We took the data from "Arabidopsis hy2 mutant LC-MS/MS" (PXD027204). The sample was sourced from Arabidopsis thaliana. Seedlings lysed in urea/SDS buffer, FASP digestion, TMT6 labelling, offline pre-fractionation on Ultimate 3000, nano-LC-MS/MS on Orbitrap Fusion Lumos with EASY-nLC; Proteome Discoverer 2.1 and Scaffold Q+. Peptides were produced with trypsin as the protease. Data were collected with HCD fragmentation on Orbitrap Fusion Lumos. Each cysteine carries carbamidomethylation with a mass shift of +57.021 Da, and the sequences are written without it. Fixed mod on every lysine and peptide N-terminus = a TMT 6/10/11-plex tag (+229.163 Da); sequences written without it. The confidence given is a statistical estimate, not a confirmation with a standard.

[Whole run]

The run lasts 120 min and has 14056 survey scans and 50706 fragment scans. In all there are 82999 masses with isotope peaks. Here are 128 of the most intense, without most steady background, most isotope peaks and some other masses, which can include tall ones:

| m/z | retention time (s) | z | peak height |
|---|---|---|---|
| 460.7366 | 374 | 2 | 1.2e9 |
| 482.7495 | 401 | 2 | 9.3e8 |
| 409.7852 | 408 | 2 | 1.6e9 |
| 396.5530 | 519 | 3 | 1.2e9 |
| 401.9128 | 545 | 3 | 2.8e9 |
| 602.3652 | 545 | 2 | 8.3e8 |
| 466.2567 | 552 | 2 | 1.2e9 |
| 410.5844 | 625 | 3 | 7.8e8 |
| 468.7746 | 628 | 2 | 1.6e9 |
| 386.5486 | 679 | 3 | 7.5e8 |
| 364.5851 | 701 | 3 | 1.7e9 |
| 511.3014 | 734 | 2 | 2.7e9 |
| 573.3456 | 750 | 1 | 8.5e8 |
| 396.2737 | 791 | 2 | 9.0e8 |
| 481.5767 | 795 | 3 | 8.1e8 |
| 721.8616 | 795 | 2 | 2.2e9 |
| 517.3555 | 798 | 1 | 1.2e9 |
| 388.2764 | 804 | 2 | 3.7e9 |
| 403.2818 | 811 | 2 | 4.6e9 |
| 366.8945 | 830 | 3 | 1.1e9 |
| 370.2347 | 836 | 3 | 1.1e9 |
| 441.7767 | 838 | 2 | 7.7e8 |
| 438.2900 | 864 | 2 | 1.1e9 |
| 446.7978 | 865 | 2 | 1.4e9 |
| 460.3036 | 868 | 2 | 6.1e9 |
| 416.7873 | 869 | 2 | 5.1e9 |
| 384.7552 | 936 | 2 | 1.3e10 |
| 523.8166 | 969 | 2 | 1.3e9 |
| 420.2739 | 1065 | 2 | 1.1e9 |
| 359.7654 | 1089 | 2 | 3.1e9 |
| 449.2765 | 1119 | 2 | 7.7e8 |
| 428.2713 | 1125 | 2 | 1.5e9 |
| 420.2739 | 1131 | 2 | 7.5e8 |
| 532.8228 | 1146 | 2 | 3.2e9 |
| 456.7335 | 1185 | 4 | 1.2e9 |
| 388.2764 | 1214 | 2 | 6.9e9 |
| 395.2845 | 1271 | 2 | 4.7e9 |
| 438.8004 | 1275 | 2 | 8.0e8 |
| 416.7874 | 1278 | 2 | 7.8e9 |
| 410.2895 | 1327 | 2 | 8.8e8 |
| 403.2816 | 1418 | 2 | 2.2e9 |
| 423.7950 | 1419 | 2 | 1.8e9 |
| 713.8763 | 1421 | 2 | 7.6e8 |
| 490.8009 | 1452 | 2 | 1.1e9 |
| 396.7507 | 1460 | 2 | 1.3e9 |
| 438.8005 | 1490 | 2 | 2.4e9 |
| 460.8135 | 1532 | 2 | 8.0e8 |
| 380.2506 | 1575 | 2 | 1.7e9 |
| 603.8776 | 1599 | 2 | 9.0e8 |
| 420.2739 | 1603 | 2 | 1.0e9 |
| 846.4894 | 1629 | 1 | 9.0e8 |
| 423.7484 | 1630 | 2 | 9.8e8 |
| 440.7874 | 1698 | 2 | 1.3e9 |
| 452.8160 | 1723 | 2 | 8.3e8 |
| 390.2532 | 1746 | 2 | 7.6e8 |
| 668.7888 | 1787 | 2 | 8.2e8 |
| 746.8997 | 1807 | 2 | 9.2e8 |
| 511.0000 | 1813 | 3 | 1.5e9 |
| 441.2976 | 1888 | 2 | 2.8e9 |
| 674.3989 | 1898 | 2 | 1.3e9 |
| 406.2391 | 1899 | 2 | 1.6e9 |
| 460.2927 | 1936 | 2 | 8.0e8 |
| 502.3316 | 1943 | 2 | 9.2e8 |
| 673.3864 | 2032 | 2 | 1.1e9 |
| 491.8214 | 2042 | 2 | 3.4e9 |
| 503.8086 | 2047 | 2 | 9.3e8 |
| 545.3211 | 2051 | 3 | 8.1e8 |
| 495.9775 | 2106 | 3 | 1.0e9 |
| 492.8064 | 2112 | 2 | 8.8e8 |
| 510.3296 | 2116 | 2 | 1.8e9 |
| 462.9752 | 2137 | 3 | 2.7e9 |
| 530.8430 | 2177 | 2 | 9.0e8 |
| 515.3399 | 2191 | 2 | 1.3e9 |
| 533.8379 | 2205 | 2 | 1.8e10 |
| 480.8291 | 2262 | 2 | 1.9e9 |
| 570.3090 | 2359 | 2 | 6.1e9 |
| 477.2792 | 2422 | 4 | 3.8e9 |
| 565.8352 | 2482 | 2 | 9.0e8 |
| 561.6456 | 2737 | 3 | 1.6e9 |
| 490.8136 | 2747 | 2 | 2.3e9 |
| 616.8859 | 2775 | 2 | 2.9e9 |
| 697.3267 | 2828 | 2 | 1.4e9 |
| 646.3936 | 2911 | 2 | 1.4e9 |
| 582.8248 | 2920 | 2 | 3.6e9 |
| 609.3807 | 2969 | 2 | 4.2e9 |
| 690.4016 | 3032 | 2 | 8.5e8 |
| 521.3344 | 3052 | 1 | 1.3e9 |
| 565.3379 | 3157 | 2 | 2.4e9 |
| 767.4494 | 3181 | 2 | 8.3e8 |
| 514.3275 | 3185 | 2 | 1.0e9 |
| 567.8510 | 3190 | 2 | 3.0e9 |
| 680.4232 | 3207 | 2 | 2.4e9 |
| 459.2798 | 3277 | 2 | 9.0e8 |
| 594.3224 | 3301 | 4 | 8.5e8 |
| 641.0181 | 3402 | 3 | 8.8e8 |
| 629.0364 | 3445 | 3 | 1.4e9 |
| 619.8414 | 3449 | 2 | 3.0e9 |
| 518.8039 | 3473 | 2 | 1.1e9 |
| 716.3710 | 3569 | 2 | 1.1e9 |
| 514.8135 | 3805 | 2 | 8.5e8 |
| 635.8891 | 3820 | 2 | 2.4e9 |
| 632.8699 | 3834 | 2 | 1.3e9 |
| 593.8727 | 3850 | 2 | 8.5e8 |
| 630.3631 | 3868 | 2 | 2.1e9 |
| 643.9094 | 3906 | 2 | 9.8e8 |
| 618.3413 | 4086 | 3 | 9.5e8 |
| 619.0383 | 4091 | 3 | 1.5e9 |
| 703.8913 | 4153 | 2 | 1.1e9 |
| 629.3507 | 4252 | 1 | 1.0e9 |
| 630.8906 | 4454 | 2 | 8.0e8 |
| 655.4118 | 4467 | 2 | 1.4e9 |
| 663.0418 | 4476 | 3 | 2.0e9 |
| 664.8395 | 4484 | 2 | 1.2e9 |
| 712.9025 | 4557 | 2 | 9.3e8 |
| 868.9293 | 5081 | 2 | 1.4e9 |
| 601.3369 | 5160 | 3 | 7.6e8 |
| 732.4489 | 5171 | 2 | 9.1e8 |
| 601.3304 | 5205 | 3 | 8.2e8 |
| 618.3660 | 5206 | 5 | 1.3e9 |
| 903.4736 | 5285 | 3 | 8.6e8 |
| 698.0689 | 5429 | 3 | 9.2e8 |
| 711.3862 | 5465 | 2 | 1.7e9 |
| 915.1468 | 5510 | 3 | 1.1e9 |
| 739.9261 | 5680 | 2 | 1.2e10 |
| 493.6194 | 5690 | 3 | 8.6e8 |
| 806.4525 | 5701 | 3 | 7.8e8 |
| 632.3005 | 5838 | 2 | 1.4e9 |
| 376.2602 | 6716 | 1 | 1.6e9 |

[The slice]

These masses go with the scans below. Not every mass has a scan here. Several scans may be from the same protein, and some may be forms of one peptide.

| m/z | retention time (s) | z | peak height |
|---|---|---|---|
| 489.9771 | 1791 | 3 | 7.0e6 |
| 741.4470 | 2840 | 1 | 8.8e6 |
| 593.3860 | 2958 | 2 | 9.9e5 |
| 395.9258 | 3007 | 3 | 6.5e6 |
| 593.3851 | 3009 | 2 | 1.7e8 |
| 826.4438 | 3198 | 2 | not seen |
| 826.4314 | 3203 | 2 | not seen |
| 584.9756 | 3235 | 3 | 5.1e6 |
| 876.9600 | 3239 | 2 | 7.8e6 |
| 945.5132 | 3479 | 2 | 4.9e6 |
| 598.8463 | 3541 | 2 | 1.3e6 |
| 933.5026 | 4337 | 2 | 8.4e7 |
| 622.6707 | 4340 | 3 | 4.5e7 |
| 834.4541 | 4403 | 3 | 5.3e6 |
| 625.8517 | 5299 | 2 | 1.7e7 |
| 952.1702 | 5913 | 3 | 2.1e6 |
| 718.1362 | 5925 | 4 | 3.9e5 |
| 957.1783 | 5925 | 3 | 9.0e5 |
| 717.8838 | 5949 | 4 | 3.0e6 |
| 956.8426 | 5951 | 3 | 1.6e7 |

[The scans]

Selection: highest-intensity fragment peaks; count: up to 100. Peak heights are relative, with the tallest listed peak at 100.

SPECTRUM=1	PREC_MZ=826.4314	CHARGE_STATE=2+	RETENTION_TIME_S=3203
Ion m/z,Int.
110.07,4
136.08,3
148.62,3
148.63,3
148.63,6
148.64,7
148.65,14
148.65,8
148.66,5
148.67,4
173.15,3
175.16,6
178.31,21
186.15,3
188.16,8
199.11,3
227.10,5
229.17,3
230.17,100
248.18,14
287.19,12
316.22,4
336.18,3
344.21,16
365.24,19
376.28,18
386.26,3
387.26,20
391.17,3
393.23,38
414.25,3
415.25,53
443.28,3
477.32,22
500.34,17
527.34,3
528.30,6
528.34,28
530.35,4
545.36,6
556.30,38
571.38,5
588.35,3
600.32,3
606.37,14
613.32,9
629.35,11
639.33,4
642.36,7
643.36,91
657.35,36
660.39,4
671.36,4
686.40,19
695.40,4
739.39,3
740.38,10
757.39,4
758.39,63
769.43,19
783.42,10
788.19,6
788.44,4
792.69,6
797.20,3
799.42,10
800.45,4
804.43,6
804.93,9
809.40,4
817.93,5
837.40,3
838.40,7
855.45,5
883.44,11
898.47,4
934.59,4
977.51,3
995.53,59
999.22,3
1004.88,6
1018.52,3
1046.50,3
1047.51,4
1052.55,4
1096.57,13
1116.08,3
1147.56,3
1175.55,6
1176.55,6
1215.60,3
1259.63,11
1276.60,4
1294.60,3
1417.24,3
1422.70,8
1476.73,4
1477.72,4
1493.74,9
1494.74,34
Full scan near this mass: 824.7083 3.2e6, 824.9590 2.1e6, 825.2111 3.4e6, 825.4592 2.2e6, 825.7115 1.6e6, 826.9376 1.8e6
Interpretation: YYTPEYETK
Certainty: 90%
Next best: none
Assignments: 230.17 -> whole tag | 995.53 -> y6+ | 393.23 -> b1+ | 556.30 -> b2+ | 657.35 -> b3+ | 477.32 -> y2+ | 769.43 -> y4+ | 365.24 -> a1+ | 376.28 -> y1+ | 606.37 -> y3+ | 1096.57 -> y7+ | 1259.63 -> y8+ | 883.44 -> b5+ | 629.35 -> a3+ | 1176.55 -> b7+ M+1 | 528.30 -> a2+ | 1175.55 -> b7+ | 855.45 -> a5+ | 898.47 -> y5+ | 639.33 -> b3-H2O+ | 1276.60 -> b8+ | 1047.51 -> b6+ M+1 | 1046.50 -> b6+ | 977.51 -> y6-H2O+ | 136.08 -> imm. Y | 588.35 -> y3-H2O+

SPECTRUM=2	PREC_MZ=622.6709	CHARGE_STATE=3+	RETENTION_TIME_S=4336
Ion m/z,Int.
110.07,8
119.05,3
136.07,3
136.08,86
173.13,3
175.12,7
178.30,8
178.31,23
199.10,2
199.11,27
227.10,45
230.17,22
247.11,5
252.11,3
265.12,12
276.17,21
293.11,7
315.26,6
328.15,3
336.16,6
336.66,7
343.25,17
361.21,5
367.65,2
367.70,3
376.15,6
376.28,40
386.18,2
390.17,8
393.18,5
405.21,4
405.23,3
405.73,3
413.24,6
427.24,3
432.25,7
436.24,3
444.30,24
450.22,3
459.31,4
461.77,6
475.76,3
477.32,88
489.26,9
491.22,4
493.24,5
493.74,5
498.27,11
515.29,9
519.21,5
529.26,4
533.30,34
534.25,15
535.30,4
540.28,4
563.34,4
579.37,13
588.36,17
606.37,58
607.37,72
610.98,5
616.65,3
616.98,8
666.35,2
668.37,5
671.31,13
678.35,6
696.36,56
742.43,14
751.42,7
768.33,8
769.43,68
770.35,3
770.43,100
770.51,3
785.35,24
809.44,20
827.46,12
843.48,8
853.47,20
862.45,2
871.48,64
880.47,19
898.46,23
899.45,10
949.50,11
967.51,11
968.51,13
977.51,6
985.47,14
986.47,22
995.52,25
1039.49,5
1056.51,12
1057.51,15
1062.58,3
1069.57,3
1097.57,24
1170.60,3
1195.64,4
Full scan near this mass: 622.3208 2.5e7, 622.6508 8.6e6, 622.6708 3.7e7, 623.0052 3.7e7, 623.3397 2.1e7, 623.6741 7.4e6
Compared with scan 1, the neutral mass is about 214.14 Da heavier. Recurring here: that scan's y1+, y2+, y3+, y4+, y5+ and y6+. Shifted by that mass: that scan's b1+ to 607.37 (b3+ here), b2+ to 770.43 (b4+ here), b3+ to 871.48 (b5+ here), b5+ to 1097.57 (b7+ here).
Interpretation: LTYYTPEYETK
Certainty: 99%
Next best: none
Assignments: 770.43 -> b4+ | 477.32 -> y2+ | 136.08 -> imm. Y | 607.37 -> b3+ | 769.43 -> y4+ | 871.48 -> b5+ | 606.37 -> y3+ | 227.10 -> internal PE | 376.28 -> y1+ | 199.11 -> internal TP | 995.52 -> y6+ | 1097.57 -> b7+ | 444.30 -> b2+ | 898.46 -> y5+ | 230.17 -> whole tag | 853.47 -> b5-H2O+ | 880.47 -> y5-H2O+ | 588.36 -> y3-H2O+ | 343.25 -> b1+ | 742.43 -> a4+ | 579.37 -> a3+ | 265.12 -> internal TY | 498.27 -> y6++ | 489.26 -> y6-H2O++ | 390.17 -> internal PEY | 843.48 -> a5+ | 293.11 -> internal EY | 751.42 -> y4-H2O+ | 315.26 -> a1+ | 977.51 -> y6-H2O+ | 519.21 -> internal PEYE | 247.11 -> internal TY-H2O | 491.22 -> internal YTPE | 459.31 -> y2-H2O+ | 1069.57 -> a7+ | 328.15 -> internal TPE
Likely also present: MATYLASLNHEETR, 3+, precursor 622.32. Ions: 175.12 -> y1+ | 276.17 -> y2+ | 405.21 -> y3+ | 432.25 -> b2+ | 533.30 -> b3+ | 534.25 -> y4+ | 671.31 -> y5+ | 696.36 -> b4+ | 785.35 -> y6+ | 809.44 -> b5+ | 967.51 -> b7+ | 985.47 -> y8+ | 1056.51 -> y9+

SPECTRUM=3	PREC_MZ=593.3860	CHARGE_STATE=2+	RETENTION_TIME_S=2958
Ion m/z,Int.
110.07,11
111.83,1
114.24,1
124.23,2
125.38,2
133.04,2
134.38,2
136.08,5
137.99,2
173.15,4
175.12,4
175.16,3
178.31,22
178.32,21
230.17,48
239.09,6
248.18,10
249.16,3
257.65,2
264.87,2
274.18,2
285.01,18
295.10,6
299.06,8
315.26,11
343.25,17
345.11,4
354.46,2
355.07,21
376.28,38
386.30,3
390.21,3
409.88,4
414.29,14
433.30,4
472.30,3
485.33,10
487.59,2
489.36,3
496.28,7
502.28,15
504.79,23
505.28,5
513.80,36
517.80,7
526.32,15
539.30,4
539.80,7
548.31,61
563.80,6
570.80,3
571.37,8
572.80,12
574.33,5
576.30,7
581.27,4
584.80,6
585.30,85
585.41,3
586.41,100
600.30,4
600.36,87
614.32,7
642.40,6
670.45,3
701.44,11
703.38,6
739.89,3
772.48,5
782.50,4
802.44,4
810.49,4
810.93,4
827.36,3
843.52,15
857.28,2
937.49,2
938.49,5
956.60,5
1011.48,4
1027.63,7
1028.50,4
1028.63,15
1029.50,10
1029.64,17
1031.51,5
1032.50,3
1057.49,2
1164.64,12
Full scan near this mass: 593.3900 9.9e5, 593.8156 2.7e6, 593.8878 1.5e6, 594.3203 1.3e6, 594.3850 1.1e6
Interpretation: LAADPIK
Certainty: 99%
Next best: none
Assignments: 586.41 -> y3+ | 600.36 -> b4+ | 230.17 -> whole tag | 376.28 -> y1+ | 343.25 -> b1+ | 843.52 -> y6+ | 414.29 -> b2+ | 701.44 -> y4+ | 315.26 -> a1+ | 485.33 -> b3+ | 772.48 -> y5+ | 810.49 -> b6+ | 782.50 -> a6+ | 489.36 -> y2+ | 386.30 -> a2+

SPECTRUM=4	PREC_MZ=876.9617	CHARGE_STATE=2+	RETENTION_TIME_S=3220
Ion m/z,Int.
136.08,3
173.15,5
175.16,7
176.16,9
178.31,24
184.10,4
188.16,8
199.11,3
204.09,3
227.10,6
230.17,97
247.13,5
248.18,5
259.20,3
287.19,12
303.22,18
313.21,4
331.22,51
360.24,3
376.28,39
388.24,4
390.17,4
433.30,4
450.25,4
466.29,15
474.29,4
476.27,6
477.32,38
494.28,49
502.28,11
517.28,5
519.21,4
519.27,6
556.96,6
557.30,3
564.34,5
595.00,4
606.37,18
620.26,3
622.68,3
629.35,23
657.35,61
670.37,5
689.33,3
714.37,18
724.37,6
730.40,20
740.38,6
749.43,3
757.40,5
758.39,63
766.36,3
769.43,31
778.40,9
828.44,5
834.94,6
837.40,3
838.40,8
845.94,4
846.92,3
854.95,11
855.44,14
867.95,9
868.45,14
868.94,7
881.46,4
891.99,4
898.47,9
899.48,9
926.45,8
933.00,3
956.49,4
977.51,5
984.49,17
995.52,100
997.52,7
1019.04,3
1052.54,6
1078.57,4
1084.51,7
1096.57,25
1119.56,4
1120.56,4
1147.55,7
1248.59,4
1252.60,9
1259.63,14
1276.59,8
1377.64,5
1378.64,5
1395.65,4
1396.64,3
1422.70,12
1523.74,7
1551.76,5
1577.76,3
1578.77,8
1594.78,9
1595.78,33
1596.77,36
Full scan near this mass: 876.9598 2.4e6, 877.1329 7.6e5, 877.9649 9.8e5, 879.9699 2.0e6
Against scan 1, the neutral mass is about 101.06 Da heavier. The peaks in common include scan 1's y1+, y2+, y3+, y4+, y5+, y6+, y7+ and y8+. Moved by the same mass: that scan's b2+ to 657.35 (b3+ here), b3+ to 758.39 (b4+ here), b5+ to 984.49 (b6+ here), b6+ to 1147.55 (b7+ here), b7+ to 1276.59 (b8+ here).
Interpretation: TYYTPEYETK
Certainty: 99%
Next best: none
Assignments: 995.52 -> y6+ | 230.17 -> whole tag | 758.39 -> b4+ | 657.35 -> b3+ | 331.22 -> b1+ | 494.28 -> b2+ | 376.28 -> y1+ | 477.32 -> y2+ | 769.43 -> y4+ | 1096.57 -> y7+ | 629.35 -> a3+ | 730.40 -> a4+ | 303.22 -> a1+ | 606.37 -> y3+ | 984.49 -> b6+ | 466.29 -> a2+ | 868.45 -> precursor-H2O++ M+1 | 855.44 -> b5+ | 1259.63 -> y8+ | 1422.70 -> y9+ | 867.95 -> precursor-H2O++ | 899.48 -> y5+ M+1 | 898.47 -> y5+ | 1276.59 -> b8+ | 1147.55 -> b7+ | 740.38 -> b4-H2O+ | 227.10 -> internal PE | 476.27 -> b2-H2O+ | 1378.64 -> b9+ M+1 | 1377.64 -> b9+ | 977.51 -> y6-H2O+ | 956.49 -> a6+ | 519.21 -> internal PEYE | 1248.59 -> a8+ | 1120.56 -> a7+ M+1 | 1119.56 -> a7+ | 390.17 -> internal PEY | 1078.57 -> y7-H2O+ | 136.08 -> imm. Y | 199.11 -> internal TP | 620.26 -> internal PEYET

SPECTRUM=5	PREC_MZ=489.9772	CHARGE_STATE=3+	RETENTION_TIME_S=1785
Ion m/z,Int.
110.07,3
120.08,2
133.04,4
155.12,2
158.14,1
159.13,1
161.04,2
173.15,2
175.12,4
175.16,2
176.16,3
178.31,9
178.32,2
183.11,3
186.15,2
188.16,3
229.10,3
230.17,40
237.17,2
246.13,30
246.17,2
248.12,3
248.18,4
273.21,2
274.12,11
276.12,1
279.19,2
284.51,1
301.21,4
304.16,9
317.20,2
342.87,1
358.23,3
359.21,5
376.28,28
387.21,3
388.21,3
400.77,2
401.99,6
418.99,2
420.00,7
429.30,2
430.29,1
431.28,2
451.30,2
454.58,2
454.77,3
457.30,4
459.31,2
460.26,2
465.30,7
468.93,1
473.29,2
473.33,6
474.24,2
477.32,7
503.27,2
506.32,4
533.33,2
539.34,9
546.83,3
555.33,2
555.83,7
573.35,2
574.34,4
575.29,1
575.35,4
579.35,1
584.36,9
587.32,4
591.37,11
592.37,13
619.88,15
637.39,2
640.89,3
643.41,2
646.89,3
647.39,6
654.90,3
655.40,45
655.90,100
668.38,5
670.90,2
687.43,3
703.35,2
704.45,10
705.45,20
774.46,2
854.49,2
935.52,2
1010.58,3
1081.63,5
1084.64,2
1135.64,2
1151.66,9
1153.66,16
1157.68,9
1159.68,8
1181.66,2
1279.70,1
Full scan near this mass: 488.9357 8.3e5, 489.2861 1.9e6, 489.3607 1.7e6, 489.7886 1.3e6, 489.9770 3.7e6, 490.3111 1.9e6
Interpretation: AGVKDYK
Certainty: 85%
Next best: none
Assignments: 230.17 -> whole tag | 376.28 -> y1+ | 539.34 -> y2+ | 584.36 -> y6++ | 465.30 -> b5++ | 506.32 -> y4++ | 301.21 -> b1+ | 457.30 -> b3+ | 546.83 -> b6++ | 358.23 -> b2+ | 429.30 -> a3+ | 273.21 -> a1+

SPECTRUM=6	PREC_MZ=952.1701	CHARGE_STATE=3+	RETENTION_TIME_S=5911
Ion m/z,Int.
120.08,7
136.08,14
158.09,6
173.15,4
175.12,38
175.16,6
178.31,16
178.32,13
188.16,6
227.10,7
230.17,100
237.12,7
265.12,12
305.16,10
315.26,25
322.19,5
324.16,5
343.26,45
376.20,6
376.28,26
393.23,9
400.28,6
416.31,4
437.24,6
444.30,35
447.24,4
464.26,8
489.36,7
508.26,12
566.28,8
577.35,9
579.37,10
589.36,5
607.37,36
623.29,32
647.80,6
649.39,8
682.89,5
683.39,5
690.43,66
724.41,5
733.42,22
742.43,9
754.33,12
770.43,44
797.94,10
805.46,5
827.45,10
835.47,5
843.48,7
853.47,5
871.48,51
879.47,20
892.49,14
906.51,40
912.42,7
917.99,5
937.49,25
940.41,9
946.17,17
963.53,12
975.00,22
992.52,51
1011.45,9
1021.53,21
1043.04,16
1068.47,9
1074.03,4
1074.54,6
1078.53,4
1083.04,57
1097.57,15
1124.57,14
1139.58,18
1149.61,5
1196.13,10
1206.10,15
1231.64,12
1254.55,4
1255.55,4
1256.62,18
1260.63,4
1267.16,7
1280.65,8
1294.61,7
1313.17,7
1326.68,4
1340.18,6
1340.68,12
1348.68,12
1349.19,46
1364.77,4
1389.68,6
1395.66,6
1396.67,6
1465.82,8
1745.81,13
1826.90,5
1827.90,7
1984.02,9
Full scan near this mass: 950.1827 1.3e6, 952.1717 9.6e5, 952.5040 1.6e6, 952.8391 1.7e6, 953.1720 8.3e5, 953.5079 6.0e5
Interpretation: LTYYTPDYETKDTDILAAFR
Certainty: 99%
Next best: none
Assignments: 230.17 -> whole tag | 690.43 -> y6+ | 1083.04 -> b14++ | 871.48 -> b5+ | 992.52 -> y15++ | 343.26 -> b1+ | 770.43 -> b4+ | 906.51 -> y8+ | 175.12 -> y1+ | 607.37 -> b3+ | 444.30 -> b2+ | 315.26 -> a1+ | 975.00 -> b12++ | 1021.53 -> y9+ | 1256.62 -> y19++ | 1139.58 -> b15++ | 946.17 -> precursor-H2O+++ | 1043.04 -> y16++ | 1206.10 -> y18++ | 136.08 -> imm. Y | 1124.57 -> y17++ | 1340.68 -> b19++ | 1231.64 -> b17++ | 265.12 -> internal TY | 305.16 -> y2-NH3+ | 579.37 -> a3+ | 1196.13 -> b16++ | 742.43 -> a4+ | 577.35 -> y5+ | 1984.02 -> y15+ | 393.23 -> y3+ | 464.26 -> y4+ | 1267.16 -> b18++ | 237.12 -> internal TY-CO | 120.08 -> imm. F | 843.48 -> a5+ | 1074.54 -> b14-H2O++ M+1 | 158.09 -> y1-NH3+ | 376.20 -> y3-NH3+ | 589.36 -> b3-H2O+ | 853.47 -> b5-H2O+ | 322.19 -> y2+ | 805.46 -> y7+ | 1074.03 -> b14-H2O++ | 447.24 -> y4-NH3+ | 416.31 -> a2+
Likely also present: YDDMWAGWCIK, 2+, precursor 951.97. Ions: 376.28 -> y1+ | 489.36 -> y2+ | 508.26 -> b2+ | 623.29 -> b3+ | 649.39 -> y3+ | 754.33 -> b4+ | 835.47 -> y4+ | 892.49 -> y5+ | 940.41 -> b5+ | 963.53 -> y6+ | 1011.45 -> b6+ | 1068.47 -> b7+ | 1149.61 -> y7+ | 1254.55 -> b8+ | 1280.65 -> y8+

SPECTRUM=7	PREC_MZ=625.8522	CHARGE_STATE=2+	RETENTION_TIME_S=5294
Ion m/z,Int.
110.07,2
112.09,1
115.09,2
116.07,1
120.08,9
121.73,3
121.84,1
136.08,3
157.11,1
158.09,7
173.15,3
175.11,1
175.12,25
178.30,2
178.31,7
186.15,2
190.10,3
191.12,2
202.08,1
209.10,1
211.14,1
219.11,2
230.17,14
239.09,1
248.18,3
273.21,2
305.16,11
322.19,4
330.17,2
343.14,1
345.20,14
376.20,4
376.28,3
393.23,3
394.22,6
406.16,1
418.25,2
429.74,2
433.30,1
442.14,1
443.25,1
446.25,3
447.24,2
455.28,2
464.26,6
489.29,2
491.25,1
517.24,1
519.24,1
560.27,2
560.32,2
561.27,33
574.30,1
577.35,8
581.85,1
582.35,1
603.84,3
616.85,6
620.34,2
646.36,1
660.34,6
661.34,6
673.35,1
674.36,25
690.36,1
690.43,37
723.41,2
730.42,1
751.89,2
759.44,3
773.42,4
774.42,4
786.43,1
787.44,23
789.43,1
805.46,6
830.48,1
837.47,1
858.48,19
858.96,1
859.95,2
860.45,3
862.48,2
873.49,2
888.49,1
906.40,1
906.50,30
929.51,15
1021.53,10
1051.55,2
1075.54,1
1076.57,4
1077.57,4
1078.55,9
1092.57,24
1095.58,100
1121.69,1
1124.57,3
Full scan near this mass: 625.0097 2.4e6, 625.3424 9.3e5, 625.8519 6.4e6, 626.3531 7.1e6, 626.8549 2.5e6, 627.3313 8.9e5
Compared with scan 6, this peptide measures about 1603.80 Da lighter. Recurring here: scan 6's y1+, y2+, y3+, y4+, y5+, y6+, y7+ and y8+.
Interpretation: DTDILAAFR
Certainty: 99%
Next best: none
Assignments: 690.43 -> y6+ | 561.27 -> b3+ | 906.50 -> y8+ | 175.12 -> y1+ | 674.36 -> b4+ | 787.44 -> b5+ | 858.48 -> b6+ | 929.51 -> b7+ | 230.17 -> whole tag | 345.20 -> b1+ | 305.16 -> y2-NH3+ | 120.08 -> imm. F | 577.35 -> y5+ | 158.09 -> y1-NH3+ | 464.26 -> y4+ | 394.22 -> y7-H2O++ | 616.85 -> precursor-H2O++ | 805.46 -> y7+ | 376.20 -> y3-NH3+ | 322.19 -> y2+ | 393.23 -> y3+ | 446.25 -> b2+ | 759.44 -> a5+ | 219.11 -> internal AF | 191.12 -> internal AF-CO | 447.24 -> y4-NH3+ | 418.25 -> a2+ | 330.17 -> internal TDI | 560.32 -> y5-NH3+ | 646.36 -> a4+ | 830.48 -> a6+ | 888.49 -> y8-H2O+ | 112.09 -> imm. R-NH3 | 443.25 -> internal TDIL | 157.11 -> y1-H2O+

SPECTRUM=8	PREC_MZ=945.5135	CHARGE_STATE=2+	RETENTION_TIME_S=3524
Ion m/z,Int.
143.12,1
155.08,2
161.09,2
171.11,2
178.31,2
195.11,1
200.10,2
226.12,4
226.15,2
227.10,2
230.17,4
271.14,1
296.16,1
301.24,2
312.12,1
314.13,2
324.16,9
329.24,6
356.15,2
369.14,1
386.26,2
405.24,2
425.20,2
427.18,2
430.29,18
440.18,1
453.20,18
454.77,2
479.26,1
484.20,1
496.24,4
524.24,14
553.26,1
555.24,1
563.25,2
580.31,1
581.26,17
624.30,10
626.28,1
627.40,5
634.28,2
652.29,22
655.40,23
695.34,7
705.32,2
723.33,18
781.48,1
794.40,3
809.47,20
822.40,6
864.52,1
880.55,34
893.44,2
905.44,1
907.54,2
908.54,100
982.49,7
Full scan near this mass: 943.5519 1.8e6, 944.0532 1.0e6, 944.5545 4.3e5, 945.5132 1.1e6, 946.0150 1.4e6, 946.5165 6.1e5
Interpretation: VTPQPGVPPEEAGAAVAA
Certainty: 80%
Next best: none
Assignments: 908.54 -> b7+ | 880.55 -> a7+ | 655.40 -> b4+ | 809.47 -> b6+ | 453.20 -> internal PPEE | 430.29 -> b2+ | 581.26 -> internal PPEEAG | 524.24 -> internal PPEEA | 324.16 -> internal PPE | 982.49 -> y11+ | 329.24 -> b1+ | 627.40 -> a4+ | 226.12 -> internal PQ | 230.17 -> whole tag | 171.11 -> internal AV | 356.15 -> internal PEE | 200.10 -> internal AGA | 301.24 -> a1+ | 427.18 -> internal PEEA | 161.09 -> y2+ | 227.10 -> internal PE | 155.08 -> internal PG | 143.12 -> internal AV-CO | 271.14 -> internal AGAA | 195.11 -> internal PP | 479.26 -> internal PQPGV | 555.24 -> internal PEEAGA | 484.20 -> internal PEEAG | 781.48 -> a6+

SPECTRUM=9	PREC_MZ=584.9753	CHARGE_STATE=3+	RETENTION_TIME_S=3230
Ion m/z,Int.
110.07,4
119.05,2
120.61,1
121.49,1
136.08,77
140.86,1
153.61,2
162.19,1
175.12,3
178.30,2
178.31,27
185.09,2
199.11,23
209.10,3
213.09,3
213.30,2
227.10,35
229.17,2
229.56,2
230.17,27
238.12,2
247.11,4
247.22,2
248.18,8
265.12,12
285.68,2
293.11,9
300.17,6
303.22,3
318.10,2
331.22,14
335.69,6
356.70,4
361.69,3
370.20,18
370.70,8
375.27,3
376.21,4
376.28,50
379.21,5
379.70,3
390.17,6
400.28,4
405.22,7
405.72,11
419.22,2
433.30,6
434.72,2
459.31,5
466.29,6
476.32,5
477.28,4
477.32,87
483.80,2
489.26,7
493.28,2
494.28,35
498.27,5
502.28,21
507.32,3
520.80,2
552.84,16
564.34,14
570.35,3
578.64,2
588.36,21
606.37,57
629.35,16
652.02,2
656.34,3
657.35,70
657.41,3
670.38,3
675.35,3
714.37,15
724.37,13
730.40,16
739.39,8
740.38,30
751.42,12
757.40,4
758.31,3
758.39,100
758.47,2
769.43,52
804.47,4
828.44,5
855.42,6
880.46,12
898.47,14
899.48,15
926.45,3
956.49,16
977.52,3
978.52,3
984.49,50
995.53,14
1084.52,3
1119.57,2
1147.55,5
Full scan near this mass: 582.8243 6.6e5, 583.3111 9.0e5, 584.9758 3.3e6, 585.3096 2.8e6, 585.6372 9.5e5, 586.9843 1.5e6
Same neutral mass as scan 4, at another charge and at about the same time. The peaks in common include that scan's b6+, b7+, y1+, y2+, y3+, y4+, y5+ and y6+.
Interpretation: TYYTPEYETK
Certainty: 99%
Next best: none
Assignments: 758.39 -> b4+ | 477.32 -> y2+ | 136.08 -> imm. Y | 657.35 -> b3+ | 606.37 -> y3+ | 769.43 -> y4+ | 984.49 -> b6+ | 376.28 -> y1+ | 494.28 -> b2+ | 227.10 -> internal PE | 740.38 -> b4-H2O+ | 230.17 -> whole tag | 199.11 -> internal TP | 588.36 -> y3-H2O+ | 730.40 -> a4+ | 629.35 -> a3+ | 956.49 -> a6+ | 899.48 -> y5+ M+1 | 995.53 -> y6+ | 898.47 -> y5+ | 331.22 -> b1+ | 751.42 -> y4-H2O+ | 265.12 -> internal YT | 880.46 -> y5-H2O+ | 293.11 -> internal EY | 489.26 -> y6-H2O++ | 390.17 -> internal PEY | 466.29 -> a2+ | 459.31 -> y2-H2O+ | 498.27 -> y6++ | 1147.55 -> b7+ | 376.21 -> y4-H2O++ | 247.11 -> internal YT-H2O | 303.22 -> a1+ | 977.52 -> y6-H2O+

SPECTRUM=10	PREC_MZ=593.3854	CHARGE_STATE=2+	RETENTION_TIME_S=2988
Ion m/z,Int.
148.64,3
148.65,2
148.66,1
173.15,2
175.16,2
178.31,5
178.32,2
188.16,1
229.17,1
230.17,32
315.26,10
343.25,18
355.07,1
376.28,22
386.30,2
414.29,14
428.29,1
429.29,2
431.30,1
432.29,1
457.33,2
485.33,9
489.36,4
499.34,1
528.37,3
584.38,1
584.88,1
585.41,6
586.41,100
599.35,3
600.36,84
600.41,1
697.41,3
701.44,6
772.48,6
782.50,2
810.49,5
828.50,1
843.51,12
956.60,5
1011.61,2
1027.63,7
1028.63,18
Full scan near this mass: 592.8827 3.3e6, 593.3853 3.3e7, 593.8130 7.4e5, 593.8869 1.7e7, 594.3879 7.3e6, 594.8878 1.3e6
The same precursor as scan 3. The peaks in common include that scan's b4+, b6+, y1+, y2+, y3+, y4+, y5+ and y6+.
Interpretation: LAADPIK
Certainty: 99%
Next best: none
Assignments: 586.41 -> y3+ | 600.36 -> b4+ | 230.17 -> whole tag | 376.28 -> y1+ | 343.25 -> b1+ | 414.29 -> b2+ | 843.51 -> y6+ | 315.26 -> a1+ | 485.33 -> b3+ | 772.48 -> y5+ | 701.44 -> y4+ | 810.49 -> b6+ | 489.36 -> y2+ | 697.41 -> b5+ | 386.30 -> a2+ | 457.33 -> a3+ | 782.50 -> a6+ | 584.88 -> precursor-H2O++ M+1 | 584.38 -> precursor-H2O++

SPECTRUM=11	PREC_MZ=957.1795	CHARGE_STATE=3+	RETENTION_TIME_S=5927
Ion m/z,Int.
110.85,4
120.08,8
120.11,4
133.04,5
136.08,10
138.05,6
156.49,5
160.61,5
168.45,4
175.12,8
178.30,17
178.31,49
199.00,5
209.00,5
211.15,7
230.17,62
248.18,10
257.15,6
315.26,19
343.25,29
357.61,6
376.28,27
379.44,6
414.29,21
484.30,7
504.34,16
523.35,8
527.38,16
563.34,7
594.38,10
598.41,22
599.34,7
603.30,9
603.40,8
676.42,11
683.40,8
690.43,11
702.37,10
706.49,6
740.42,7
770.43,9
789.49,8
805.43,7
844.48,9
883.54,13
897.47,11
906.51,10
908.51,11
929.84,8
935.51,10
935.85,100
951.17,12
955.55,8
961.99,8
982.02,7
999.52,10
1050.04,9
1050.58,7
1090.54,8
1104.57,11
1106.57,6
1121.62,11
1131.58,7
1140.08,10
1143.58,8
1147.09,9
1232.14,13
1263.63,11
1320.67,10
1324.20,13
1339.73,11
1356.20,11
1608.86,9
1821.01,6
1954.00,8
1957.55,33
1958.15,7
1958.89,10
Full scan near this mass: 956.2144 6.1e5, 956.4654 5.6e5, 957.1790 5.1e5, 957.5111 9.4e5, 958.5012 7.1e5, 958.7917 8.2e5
Interpretation: LTYYTPEYETKDTDILAAFR isolated at M+1
Certainty: 85%
Next best: none
Assignments: 230.17 -> whole tag | 343.25 -> b1+ | 315.26 -> a1+ | 951.17 -> precursor-NH3+++ | 1263.63 -> y19++ | 690.43 -> y6+ | 906.51 -> y8+ | 999.52 -> y15++ | 136.08 -> imm. Y | 1608.86 -> y12+ | 1050.04 -> y16++ | 770.43 -> b4+ | 175.12 -> y1+ | 120.08 -> imm. F | 1131.58 -> y17++ | 982.02 -> b12++ | 740.42 -> y11++

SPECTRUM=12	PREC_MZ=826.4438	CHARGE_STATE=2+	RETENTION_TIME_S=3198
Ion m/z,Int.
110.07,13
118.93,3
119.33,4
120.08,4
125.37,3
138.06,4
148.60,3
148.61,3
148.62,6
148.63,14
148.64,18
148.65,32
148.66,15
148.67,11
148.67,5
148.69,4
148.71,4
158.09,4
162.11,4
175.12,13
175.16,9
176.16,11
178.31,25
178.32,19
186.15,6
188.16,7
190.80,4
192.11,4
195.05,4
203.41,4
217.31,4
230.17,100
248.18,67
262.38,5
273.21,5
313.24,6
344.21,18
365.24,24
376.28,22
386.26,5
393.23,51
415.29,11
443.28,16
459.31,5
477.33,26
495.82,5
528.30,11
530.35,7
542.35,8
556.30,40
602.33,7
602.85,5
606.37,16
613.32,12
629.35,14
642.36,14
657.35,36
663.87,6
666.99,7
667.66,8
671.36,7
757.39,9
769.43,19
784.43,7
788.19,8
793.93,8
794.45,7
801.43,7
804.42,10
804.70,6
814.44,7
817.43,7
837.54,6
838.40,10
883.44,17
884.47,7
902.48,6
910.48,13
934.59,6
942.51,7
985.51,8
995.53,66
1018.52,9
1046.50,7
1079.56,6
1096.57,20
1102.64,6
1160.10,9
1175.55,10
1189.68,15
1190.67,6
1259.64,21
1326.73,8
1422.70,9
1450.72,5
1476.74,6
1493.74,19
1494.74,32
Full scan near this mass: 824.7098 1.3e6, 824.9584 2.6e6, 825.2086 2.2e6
The same precursor as scan 1 and at about the same time. The peaks in common include that scan's b7+, y1+, y2+, y3+, y4+, y6+, y7+ and y8+.
Interpretation: YYTPEYETK
Certainty: 90%
Next best: none
Assignments: 230.17 -> whole tag | 995.53 -> y6+ | 393.23 -> b1+ | 556.30 -> b2+ | 657.35 -> b3+ | 477.33 -> y2+ | 365.24 -> a1+ | 376.28 -> y1+ | 1259.64 -> y8+ | 1096.57 -> y7+ | 769.43 -> y4+ | 883.44 -> b5+ | 606.37 -> y3+ | 629.35 -> a3+ | 528.30 -> a2+ | 1175.55 -> b7+ | 1018.52 -> a6+ | 817.43 -> precursor-H2O++ | 1046.50 -> b6+ | 459.31 -> y2-H2O+

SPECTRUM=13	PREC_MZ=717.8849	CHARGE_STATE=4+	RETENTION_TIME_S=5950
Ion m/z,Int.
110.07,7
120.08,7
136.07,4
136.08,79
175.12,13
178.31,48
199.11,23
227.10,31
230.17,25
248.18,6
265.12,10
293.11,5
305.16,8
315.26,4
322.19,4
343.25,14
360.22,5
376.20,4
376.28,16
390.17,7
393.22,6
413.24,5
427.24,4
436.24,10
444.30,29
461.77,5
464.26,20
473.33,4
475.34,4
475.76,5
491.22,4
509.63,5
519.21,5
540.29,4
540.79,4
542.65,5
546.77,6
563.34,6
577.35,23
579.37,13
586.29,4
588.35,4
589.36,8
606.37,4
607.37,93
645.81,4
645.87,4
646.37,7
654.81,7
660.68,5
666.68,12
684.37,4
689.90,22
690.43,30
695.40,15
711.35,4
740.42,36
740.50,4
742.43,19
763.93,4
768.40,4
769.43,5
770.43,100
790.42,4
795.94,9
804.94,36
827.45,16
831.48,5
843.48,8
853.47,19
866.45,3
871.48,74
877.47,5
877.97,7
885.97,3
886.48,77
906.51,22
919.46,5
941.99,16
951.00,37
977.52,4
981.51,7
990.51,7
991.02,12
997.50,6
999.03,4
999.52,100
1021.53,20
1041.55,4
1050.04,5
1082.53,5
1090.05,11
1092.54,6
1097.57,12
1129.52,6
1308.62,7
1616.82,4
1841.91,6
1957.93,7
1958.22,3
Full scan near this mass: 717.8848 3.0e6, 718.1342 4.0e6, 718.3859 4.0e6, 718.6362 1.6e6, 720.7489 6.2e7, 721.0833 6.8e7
Against scan 2, the neutral mass is about 1002.52 Da heavier. Recurring here: scan 2's b1+, b2+, b3+, b4+, b5+ and b7+. Shifted by that mass, divided by the ion's charge: that scan's y6++ to 999.52 (y15++ here).
Interpretation: LTYYTPEYETKDTDILAAFR
Certainty: 99%
Next best: none
Assignments: 999.52 -> y15++ | 770.43 -> b4+ | 607.37 -> b3+ | 136.08 -> imm. Y | 886.48 -> y13++ | 871.48 -> b5+ | 951.00 -> y14++ | 804.94 -> y12++ | 740.42 -> y11++ | 227.10 -> internal PE | 690.43 -> y6+ | 444.30 -> b2+ | 230.17 -> whole tag | 577.35 -> y5+ | 199.11 -> internal TP | 689.90 -> y10++ | 906.51 -> y8+ | 1021.53 -> y9+ | 464.26 -> y4+ | 853.47 -> b5-H2O+ | 742.43 -> a4+ | 941.99 -> y14-H2O++ | 343.25 -> b1+ | 175.12 -> y1+ | 579.37 -> a3+ | 1097.57 -> b7+ | 666.68 -> y15+++ | 991.02 -> y15-NH3++ | 1090.05 -> b14++ | 265.12 -> internal TY | 795.94 -> y12-H2O++ | 589.36 -> b3-H2O+ | 843.48 -> a5+ | 305.16 -> y2-NH3+ | 120.08 -> imm. F | 990.51 -> y15-H2O++ | 877.97 -> y13-H2O++ M+1 | 390.17 -> internal PEY | 393.22 -> y3+ | 519.21 -> internal PEYE | 293.11 -> internal EY | 877.47 -> y13-H2O++ | 413.24 -> internal DILA | 1050.04 -> y16++ | 977.52 -> internal PEYETK | 376.20 -> y3-NH3+ | 588.35 -> internal ETK | 315.26 -> a1+ | 491.22 -> internal YTPE | 322.19 -> y2+

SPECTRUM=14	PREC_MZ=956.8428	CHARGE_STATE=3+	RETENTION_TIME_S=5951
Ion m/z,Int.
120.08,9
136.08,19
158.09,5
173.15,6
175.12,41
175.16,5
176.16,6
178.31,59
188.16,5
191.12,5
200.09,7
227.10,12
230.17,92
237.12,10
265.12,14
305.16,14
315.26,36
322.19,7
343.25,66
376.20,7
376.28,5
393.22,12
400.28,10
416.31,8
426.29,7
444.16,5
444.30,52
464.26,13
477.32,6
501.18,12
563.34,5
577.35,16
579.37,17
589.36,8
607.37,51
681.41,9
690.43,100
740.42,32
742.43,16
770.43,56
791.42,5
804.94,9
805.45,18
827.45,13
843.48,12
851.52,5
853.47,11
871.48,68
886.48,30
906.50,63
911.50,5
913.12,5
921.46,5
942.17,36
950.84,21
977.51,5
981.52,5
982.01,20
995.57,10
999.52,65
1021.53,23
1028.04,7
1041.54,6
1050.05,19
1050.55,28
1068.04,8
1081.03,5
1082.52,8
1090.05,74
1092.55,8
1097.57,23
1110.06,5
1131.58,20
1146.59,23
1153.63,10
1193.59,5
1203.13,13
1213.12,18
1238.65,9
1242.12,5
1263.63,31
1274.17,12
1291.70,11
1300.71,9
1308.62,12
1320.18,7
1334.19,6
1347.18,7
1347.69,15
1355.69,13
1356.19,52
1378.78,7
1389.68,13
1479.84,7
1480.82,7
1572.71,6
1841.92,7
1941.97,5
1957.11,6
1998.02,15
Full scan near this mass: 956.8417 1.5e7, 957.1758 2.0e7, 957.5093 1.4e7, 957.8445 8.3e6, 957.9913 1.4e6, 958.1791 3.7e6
Same neutral mass as scan 13, at another charge and at about the same time. The peaks in common include that scan's y6+, y8+, y9+, y11++, y12++, y13++, y15++ and y16++.
Interpretation: LTYYTPEYETKDTDILAAFR
Certainty: 99%
Next best: none
Assignments: 690.43 -> y6+ | 230.17 -> whole tag | 1090.05 -> b14++ | 871.48 -> b5+ | 343.25 -> b1+ | 999.52 -> y15++ | 906.50 -> y8+ | 770.43 -> b4+ | 444.30 -> b2+ | 607.37 -> b3+ | 175.12 -> y1+ | 315.26 -> a1+ | 740.42 -> y11++ | 1263.63 -> y19++ | 886.48 -> y13++ | 1050.55 -> y16++ M+1 | 1146.59 -> b15++ | 1021.53 -> y9+ | 1097.57 -> b7+ | 950.84 -> precursor-H2O+++ | 1131.58 -> y17++ | 982.01 -> b12++ | 136.08 -> imm. Y | 1050.05 -> y16++ | 1213.12 -> y18++ | 805.45 -> y7+ | 579.37 -> a3+ | 742.43 -> a4+ | 577.35 -> y5+ | 1998.02 -> y15+ | 305.16 -> y2-NH3+ | 265.12 -> internal TY | 464.26 -> y4+ | 1203.13 -> b16++ | 1389.68 -> b9+ | 227.10 -> internal PE | 1274.17 -> b18++ | 843.48 -> a5+ | 393.22 -> y3+ | 853.47 -> b5-H2O+ | 237.12 -> internal TY-CO | 1238.65 -> b17++ | 120.08 -> imm. F | 804.94 -> y12++ | 416.31 -> a2+ | 589.36 -> b3-H2O+ | 322.19 -> y2+ | 1378.78 -> y10+ | 376.20 -> y3-NH3+ | 426.29 -> b2-H2O+ | 1479.84 -> y11+ | 1041.54 -> y16-NH3++ | 158.09 -> y1-NH3+ | 977.51 -> internal PEYETK | 1081.03 -> b14-H2O++

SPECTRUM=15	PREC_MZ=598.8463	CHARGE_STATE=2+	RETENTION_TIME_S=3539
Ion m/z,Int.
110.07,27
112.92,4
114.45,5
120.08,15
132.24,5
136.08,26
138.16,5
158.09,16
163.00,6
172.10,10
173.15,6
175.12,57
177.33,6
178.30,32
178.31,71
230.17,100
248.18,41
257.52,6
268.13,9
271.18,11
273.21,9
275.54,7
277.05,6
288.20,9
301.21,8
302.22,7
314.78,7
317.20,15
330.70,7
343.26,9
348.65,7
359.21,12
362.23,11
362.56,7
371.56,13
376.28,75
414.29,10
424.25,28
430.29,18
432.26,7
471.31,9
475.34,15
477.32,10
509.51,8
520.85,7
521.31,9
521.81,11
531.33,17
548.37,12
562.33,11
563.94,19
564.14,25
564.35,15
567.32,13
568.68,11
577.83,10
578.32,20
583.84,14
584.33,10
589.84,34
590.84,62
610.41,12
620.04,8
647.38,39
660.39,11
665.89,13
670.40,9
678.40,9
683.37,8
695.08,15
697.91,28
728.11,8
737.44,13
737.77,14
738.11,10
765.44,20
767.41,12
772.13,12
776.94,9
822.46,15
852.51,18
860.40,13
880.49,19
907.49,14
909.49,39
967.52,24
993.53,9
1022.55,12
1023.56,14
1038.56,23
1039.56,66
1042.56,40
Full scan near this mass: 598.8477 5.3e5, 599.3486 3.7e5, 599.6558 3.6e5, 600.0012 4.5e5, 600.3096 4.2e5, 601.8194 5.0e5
Interpretation: SLTFSGSLR
Certainty: 99%
Next best: none
Assignments: 230.17 -> whole tag | 175.12 -> y1+ | 909.49 -> b7+ | 589.84 -> precursor-H2O++ | 765.44 -> b5+ | 880.49 -> y8+ | 430.29 -> b2+ | 531.33 -> b3+ | 158.09 -> y1-NH3+ | 822.46 -> b6+ | 317.20 -> b1+ | 120.08 -> imm. F | 737.44 -> a5+ | 767.41 -> y7+ | 271.18 -> y2-NH3+ | 660.39 -> b4-H2O+ | 678.40 -> b4+ | 288.20 -> y2+ | 432.26 -> y4+

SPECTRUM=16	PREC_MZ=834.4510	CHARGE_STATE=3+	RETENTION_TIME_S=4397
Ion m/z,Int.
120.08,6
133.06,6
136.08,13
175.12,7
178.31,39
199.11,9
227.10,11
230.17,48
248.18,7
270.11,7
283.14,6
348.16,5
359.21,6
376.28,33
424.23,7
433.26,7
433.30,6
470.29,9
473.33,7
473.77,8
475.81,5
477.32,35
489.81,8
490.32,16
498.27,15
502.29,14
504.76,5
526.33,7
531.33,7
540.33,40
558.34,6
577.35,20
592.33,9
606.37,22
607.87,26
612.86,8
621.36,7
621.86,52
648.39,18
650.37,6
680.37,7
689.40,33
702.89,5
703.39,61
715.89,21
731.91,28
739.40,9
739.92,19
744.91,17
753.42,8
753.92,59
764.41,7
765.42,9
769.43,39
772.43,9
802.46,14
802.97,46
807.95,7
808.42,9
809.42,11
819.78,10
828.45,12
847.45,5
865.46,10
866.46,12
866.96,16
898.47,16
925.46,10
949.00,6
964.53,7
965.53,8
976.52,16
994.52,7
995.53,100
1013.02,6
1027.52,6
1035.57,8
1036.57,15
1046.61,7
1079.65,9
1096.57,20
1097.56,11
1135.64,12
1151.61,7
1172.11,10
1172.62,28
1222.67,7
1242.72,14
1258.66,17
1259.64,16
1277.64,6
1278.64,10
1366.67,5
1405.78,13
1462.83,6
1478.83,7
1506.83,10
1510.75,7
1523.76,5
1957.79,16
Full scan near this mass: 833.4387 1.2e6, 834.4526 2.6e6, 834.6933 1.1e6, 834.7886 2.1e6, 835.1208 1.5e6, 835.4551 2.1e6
Compared with scan 2, the neutral mass is about 635.34 Da heavier. The peaks in common include scan 2's y1+, y2+, y3+, y4+, y5+, y6+ and y6++. Moved by the same mass: scan 2's b2+ to 1079.65 (b5+ here), b3+ to 1242.72 (b6+ here), b4+ to 1405.78 (b7+ here), b5+ to 1506.83 (b8+ here).
Interpretation: DYKLTYYTPEYETK
Certainty: 99%
Next best: none
Assignments: 995.53 -> y6+ | 703.39 -> b7++ | 753.92 -> b8++ | 621.86 -> b6++ | 230.17 -> whole tag | 540.33 -> b5++ | 769.43 -> y4+ | 477.32 -> y2+ | 376.28 -> y1+ | 606.37 -> y3+ | 1096.57 -> y7+ | 744.91 -> b8-H2O++ | 1259.64 -> y8+ | 866.96 -> b10++ | 898.47 -> y5+ | 498.27 -> y6++ | 1242.72 -> b6+ | 1405.78 -> b7+ | 136.08 -> imm. Y | 828.45 -> precursor-H2O+++ | 227.10 -> internal PE | 1506.83 -> b8+ | 199.11 -> internal TP | 1079.65 -> b5+ | 489.81 -> b4++ | 612.86 -> b6-H2O++ | 531.33 -> b5-H2O++ | 433.26 -> b3++ | 1478.83 -> a8+ | 1013.02 -> b12++ | 1523.76 -> y10+

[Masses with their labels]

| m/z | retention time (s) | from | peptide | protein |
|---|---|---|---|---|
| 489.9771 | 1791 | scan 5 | AGVKDYK | a variant or close relative of rbcL |
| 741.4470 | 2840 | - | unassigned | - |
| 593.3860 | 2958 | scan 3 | LAADPIK | MOJ9.20 |
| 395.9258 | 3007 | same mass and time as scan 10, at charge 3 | LAADPIK | MOJ9.20 |
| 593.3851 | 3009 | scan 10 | LAADPIK | MOJ9.20 |
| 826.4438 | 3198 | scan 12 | YYTPEYETK | rbcL |
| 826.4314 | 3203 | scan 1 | YYTPEYETK | rbcL |
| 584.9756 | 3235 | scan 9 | TYYTPEYETK | rbcL |
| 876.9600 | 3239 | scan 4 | TYYTPEYETK | rbcL |
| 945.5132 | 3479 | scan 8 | VTPQPGVPPEEAGAAVAA (uncertain) | rbcL, if the peptide is right |
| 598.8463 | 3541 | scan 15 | SLTFSGSLR | MOJ9.20 |
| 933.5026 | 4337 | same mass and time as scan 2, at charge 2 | LTYYTPEYETK | rbcL |
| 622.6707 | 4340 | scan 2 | LTYYTPEYETK | rbcL |
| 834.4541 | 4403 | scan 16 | DYKLTYYTPEYETK | a variant or close relative of rbcL |
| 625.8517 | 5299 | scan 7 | DTDILAAFR | rbcL |
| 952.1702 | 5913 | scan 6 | LTYYTPDYETKDTDILAAFR | a variant or close relative of rbcL |
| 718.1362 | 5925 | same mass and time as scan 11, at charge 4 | LTYYTPEYETKDTDILAAFR isolated at M+1 | rbcL |
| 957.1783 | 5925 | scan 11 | LTYYTPEYETKDTDILAAFR isolated at M+1 | rbcL |
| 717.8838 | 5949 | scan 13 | LTYYTPEYETKDTDILAAFR | rbcL |
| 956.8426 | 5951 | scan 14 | LTYYTPEYETKDTDILAAFR | rbcL |

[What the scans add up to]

- Scans 1, 2, 4, 5, 6, 7, 9, 11, 12, 13, 14 and 16: 8 peptides of Ribulose bisphosphate carboxylase large chain (rbcL, O03042) or of its close relatives. Scan 8 may belong here too.
- Scans 3, 10 and 15: 2 peptides of Eukaryotic aspartyl protease family protein (MOJ9.20, F4K5B9). These scans cover residues 208-214 and 267-275 of its 455 residues.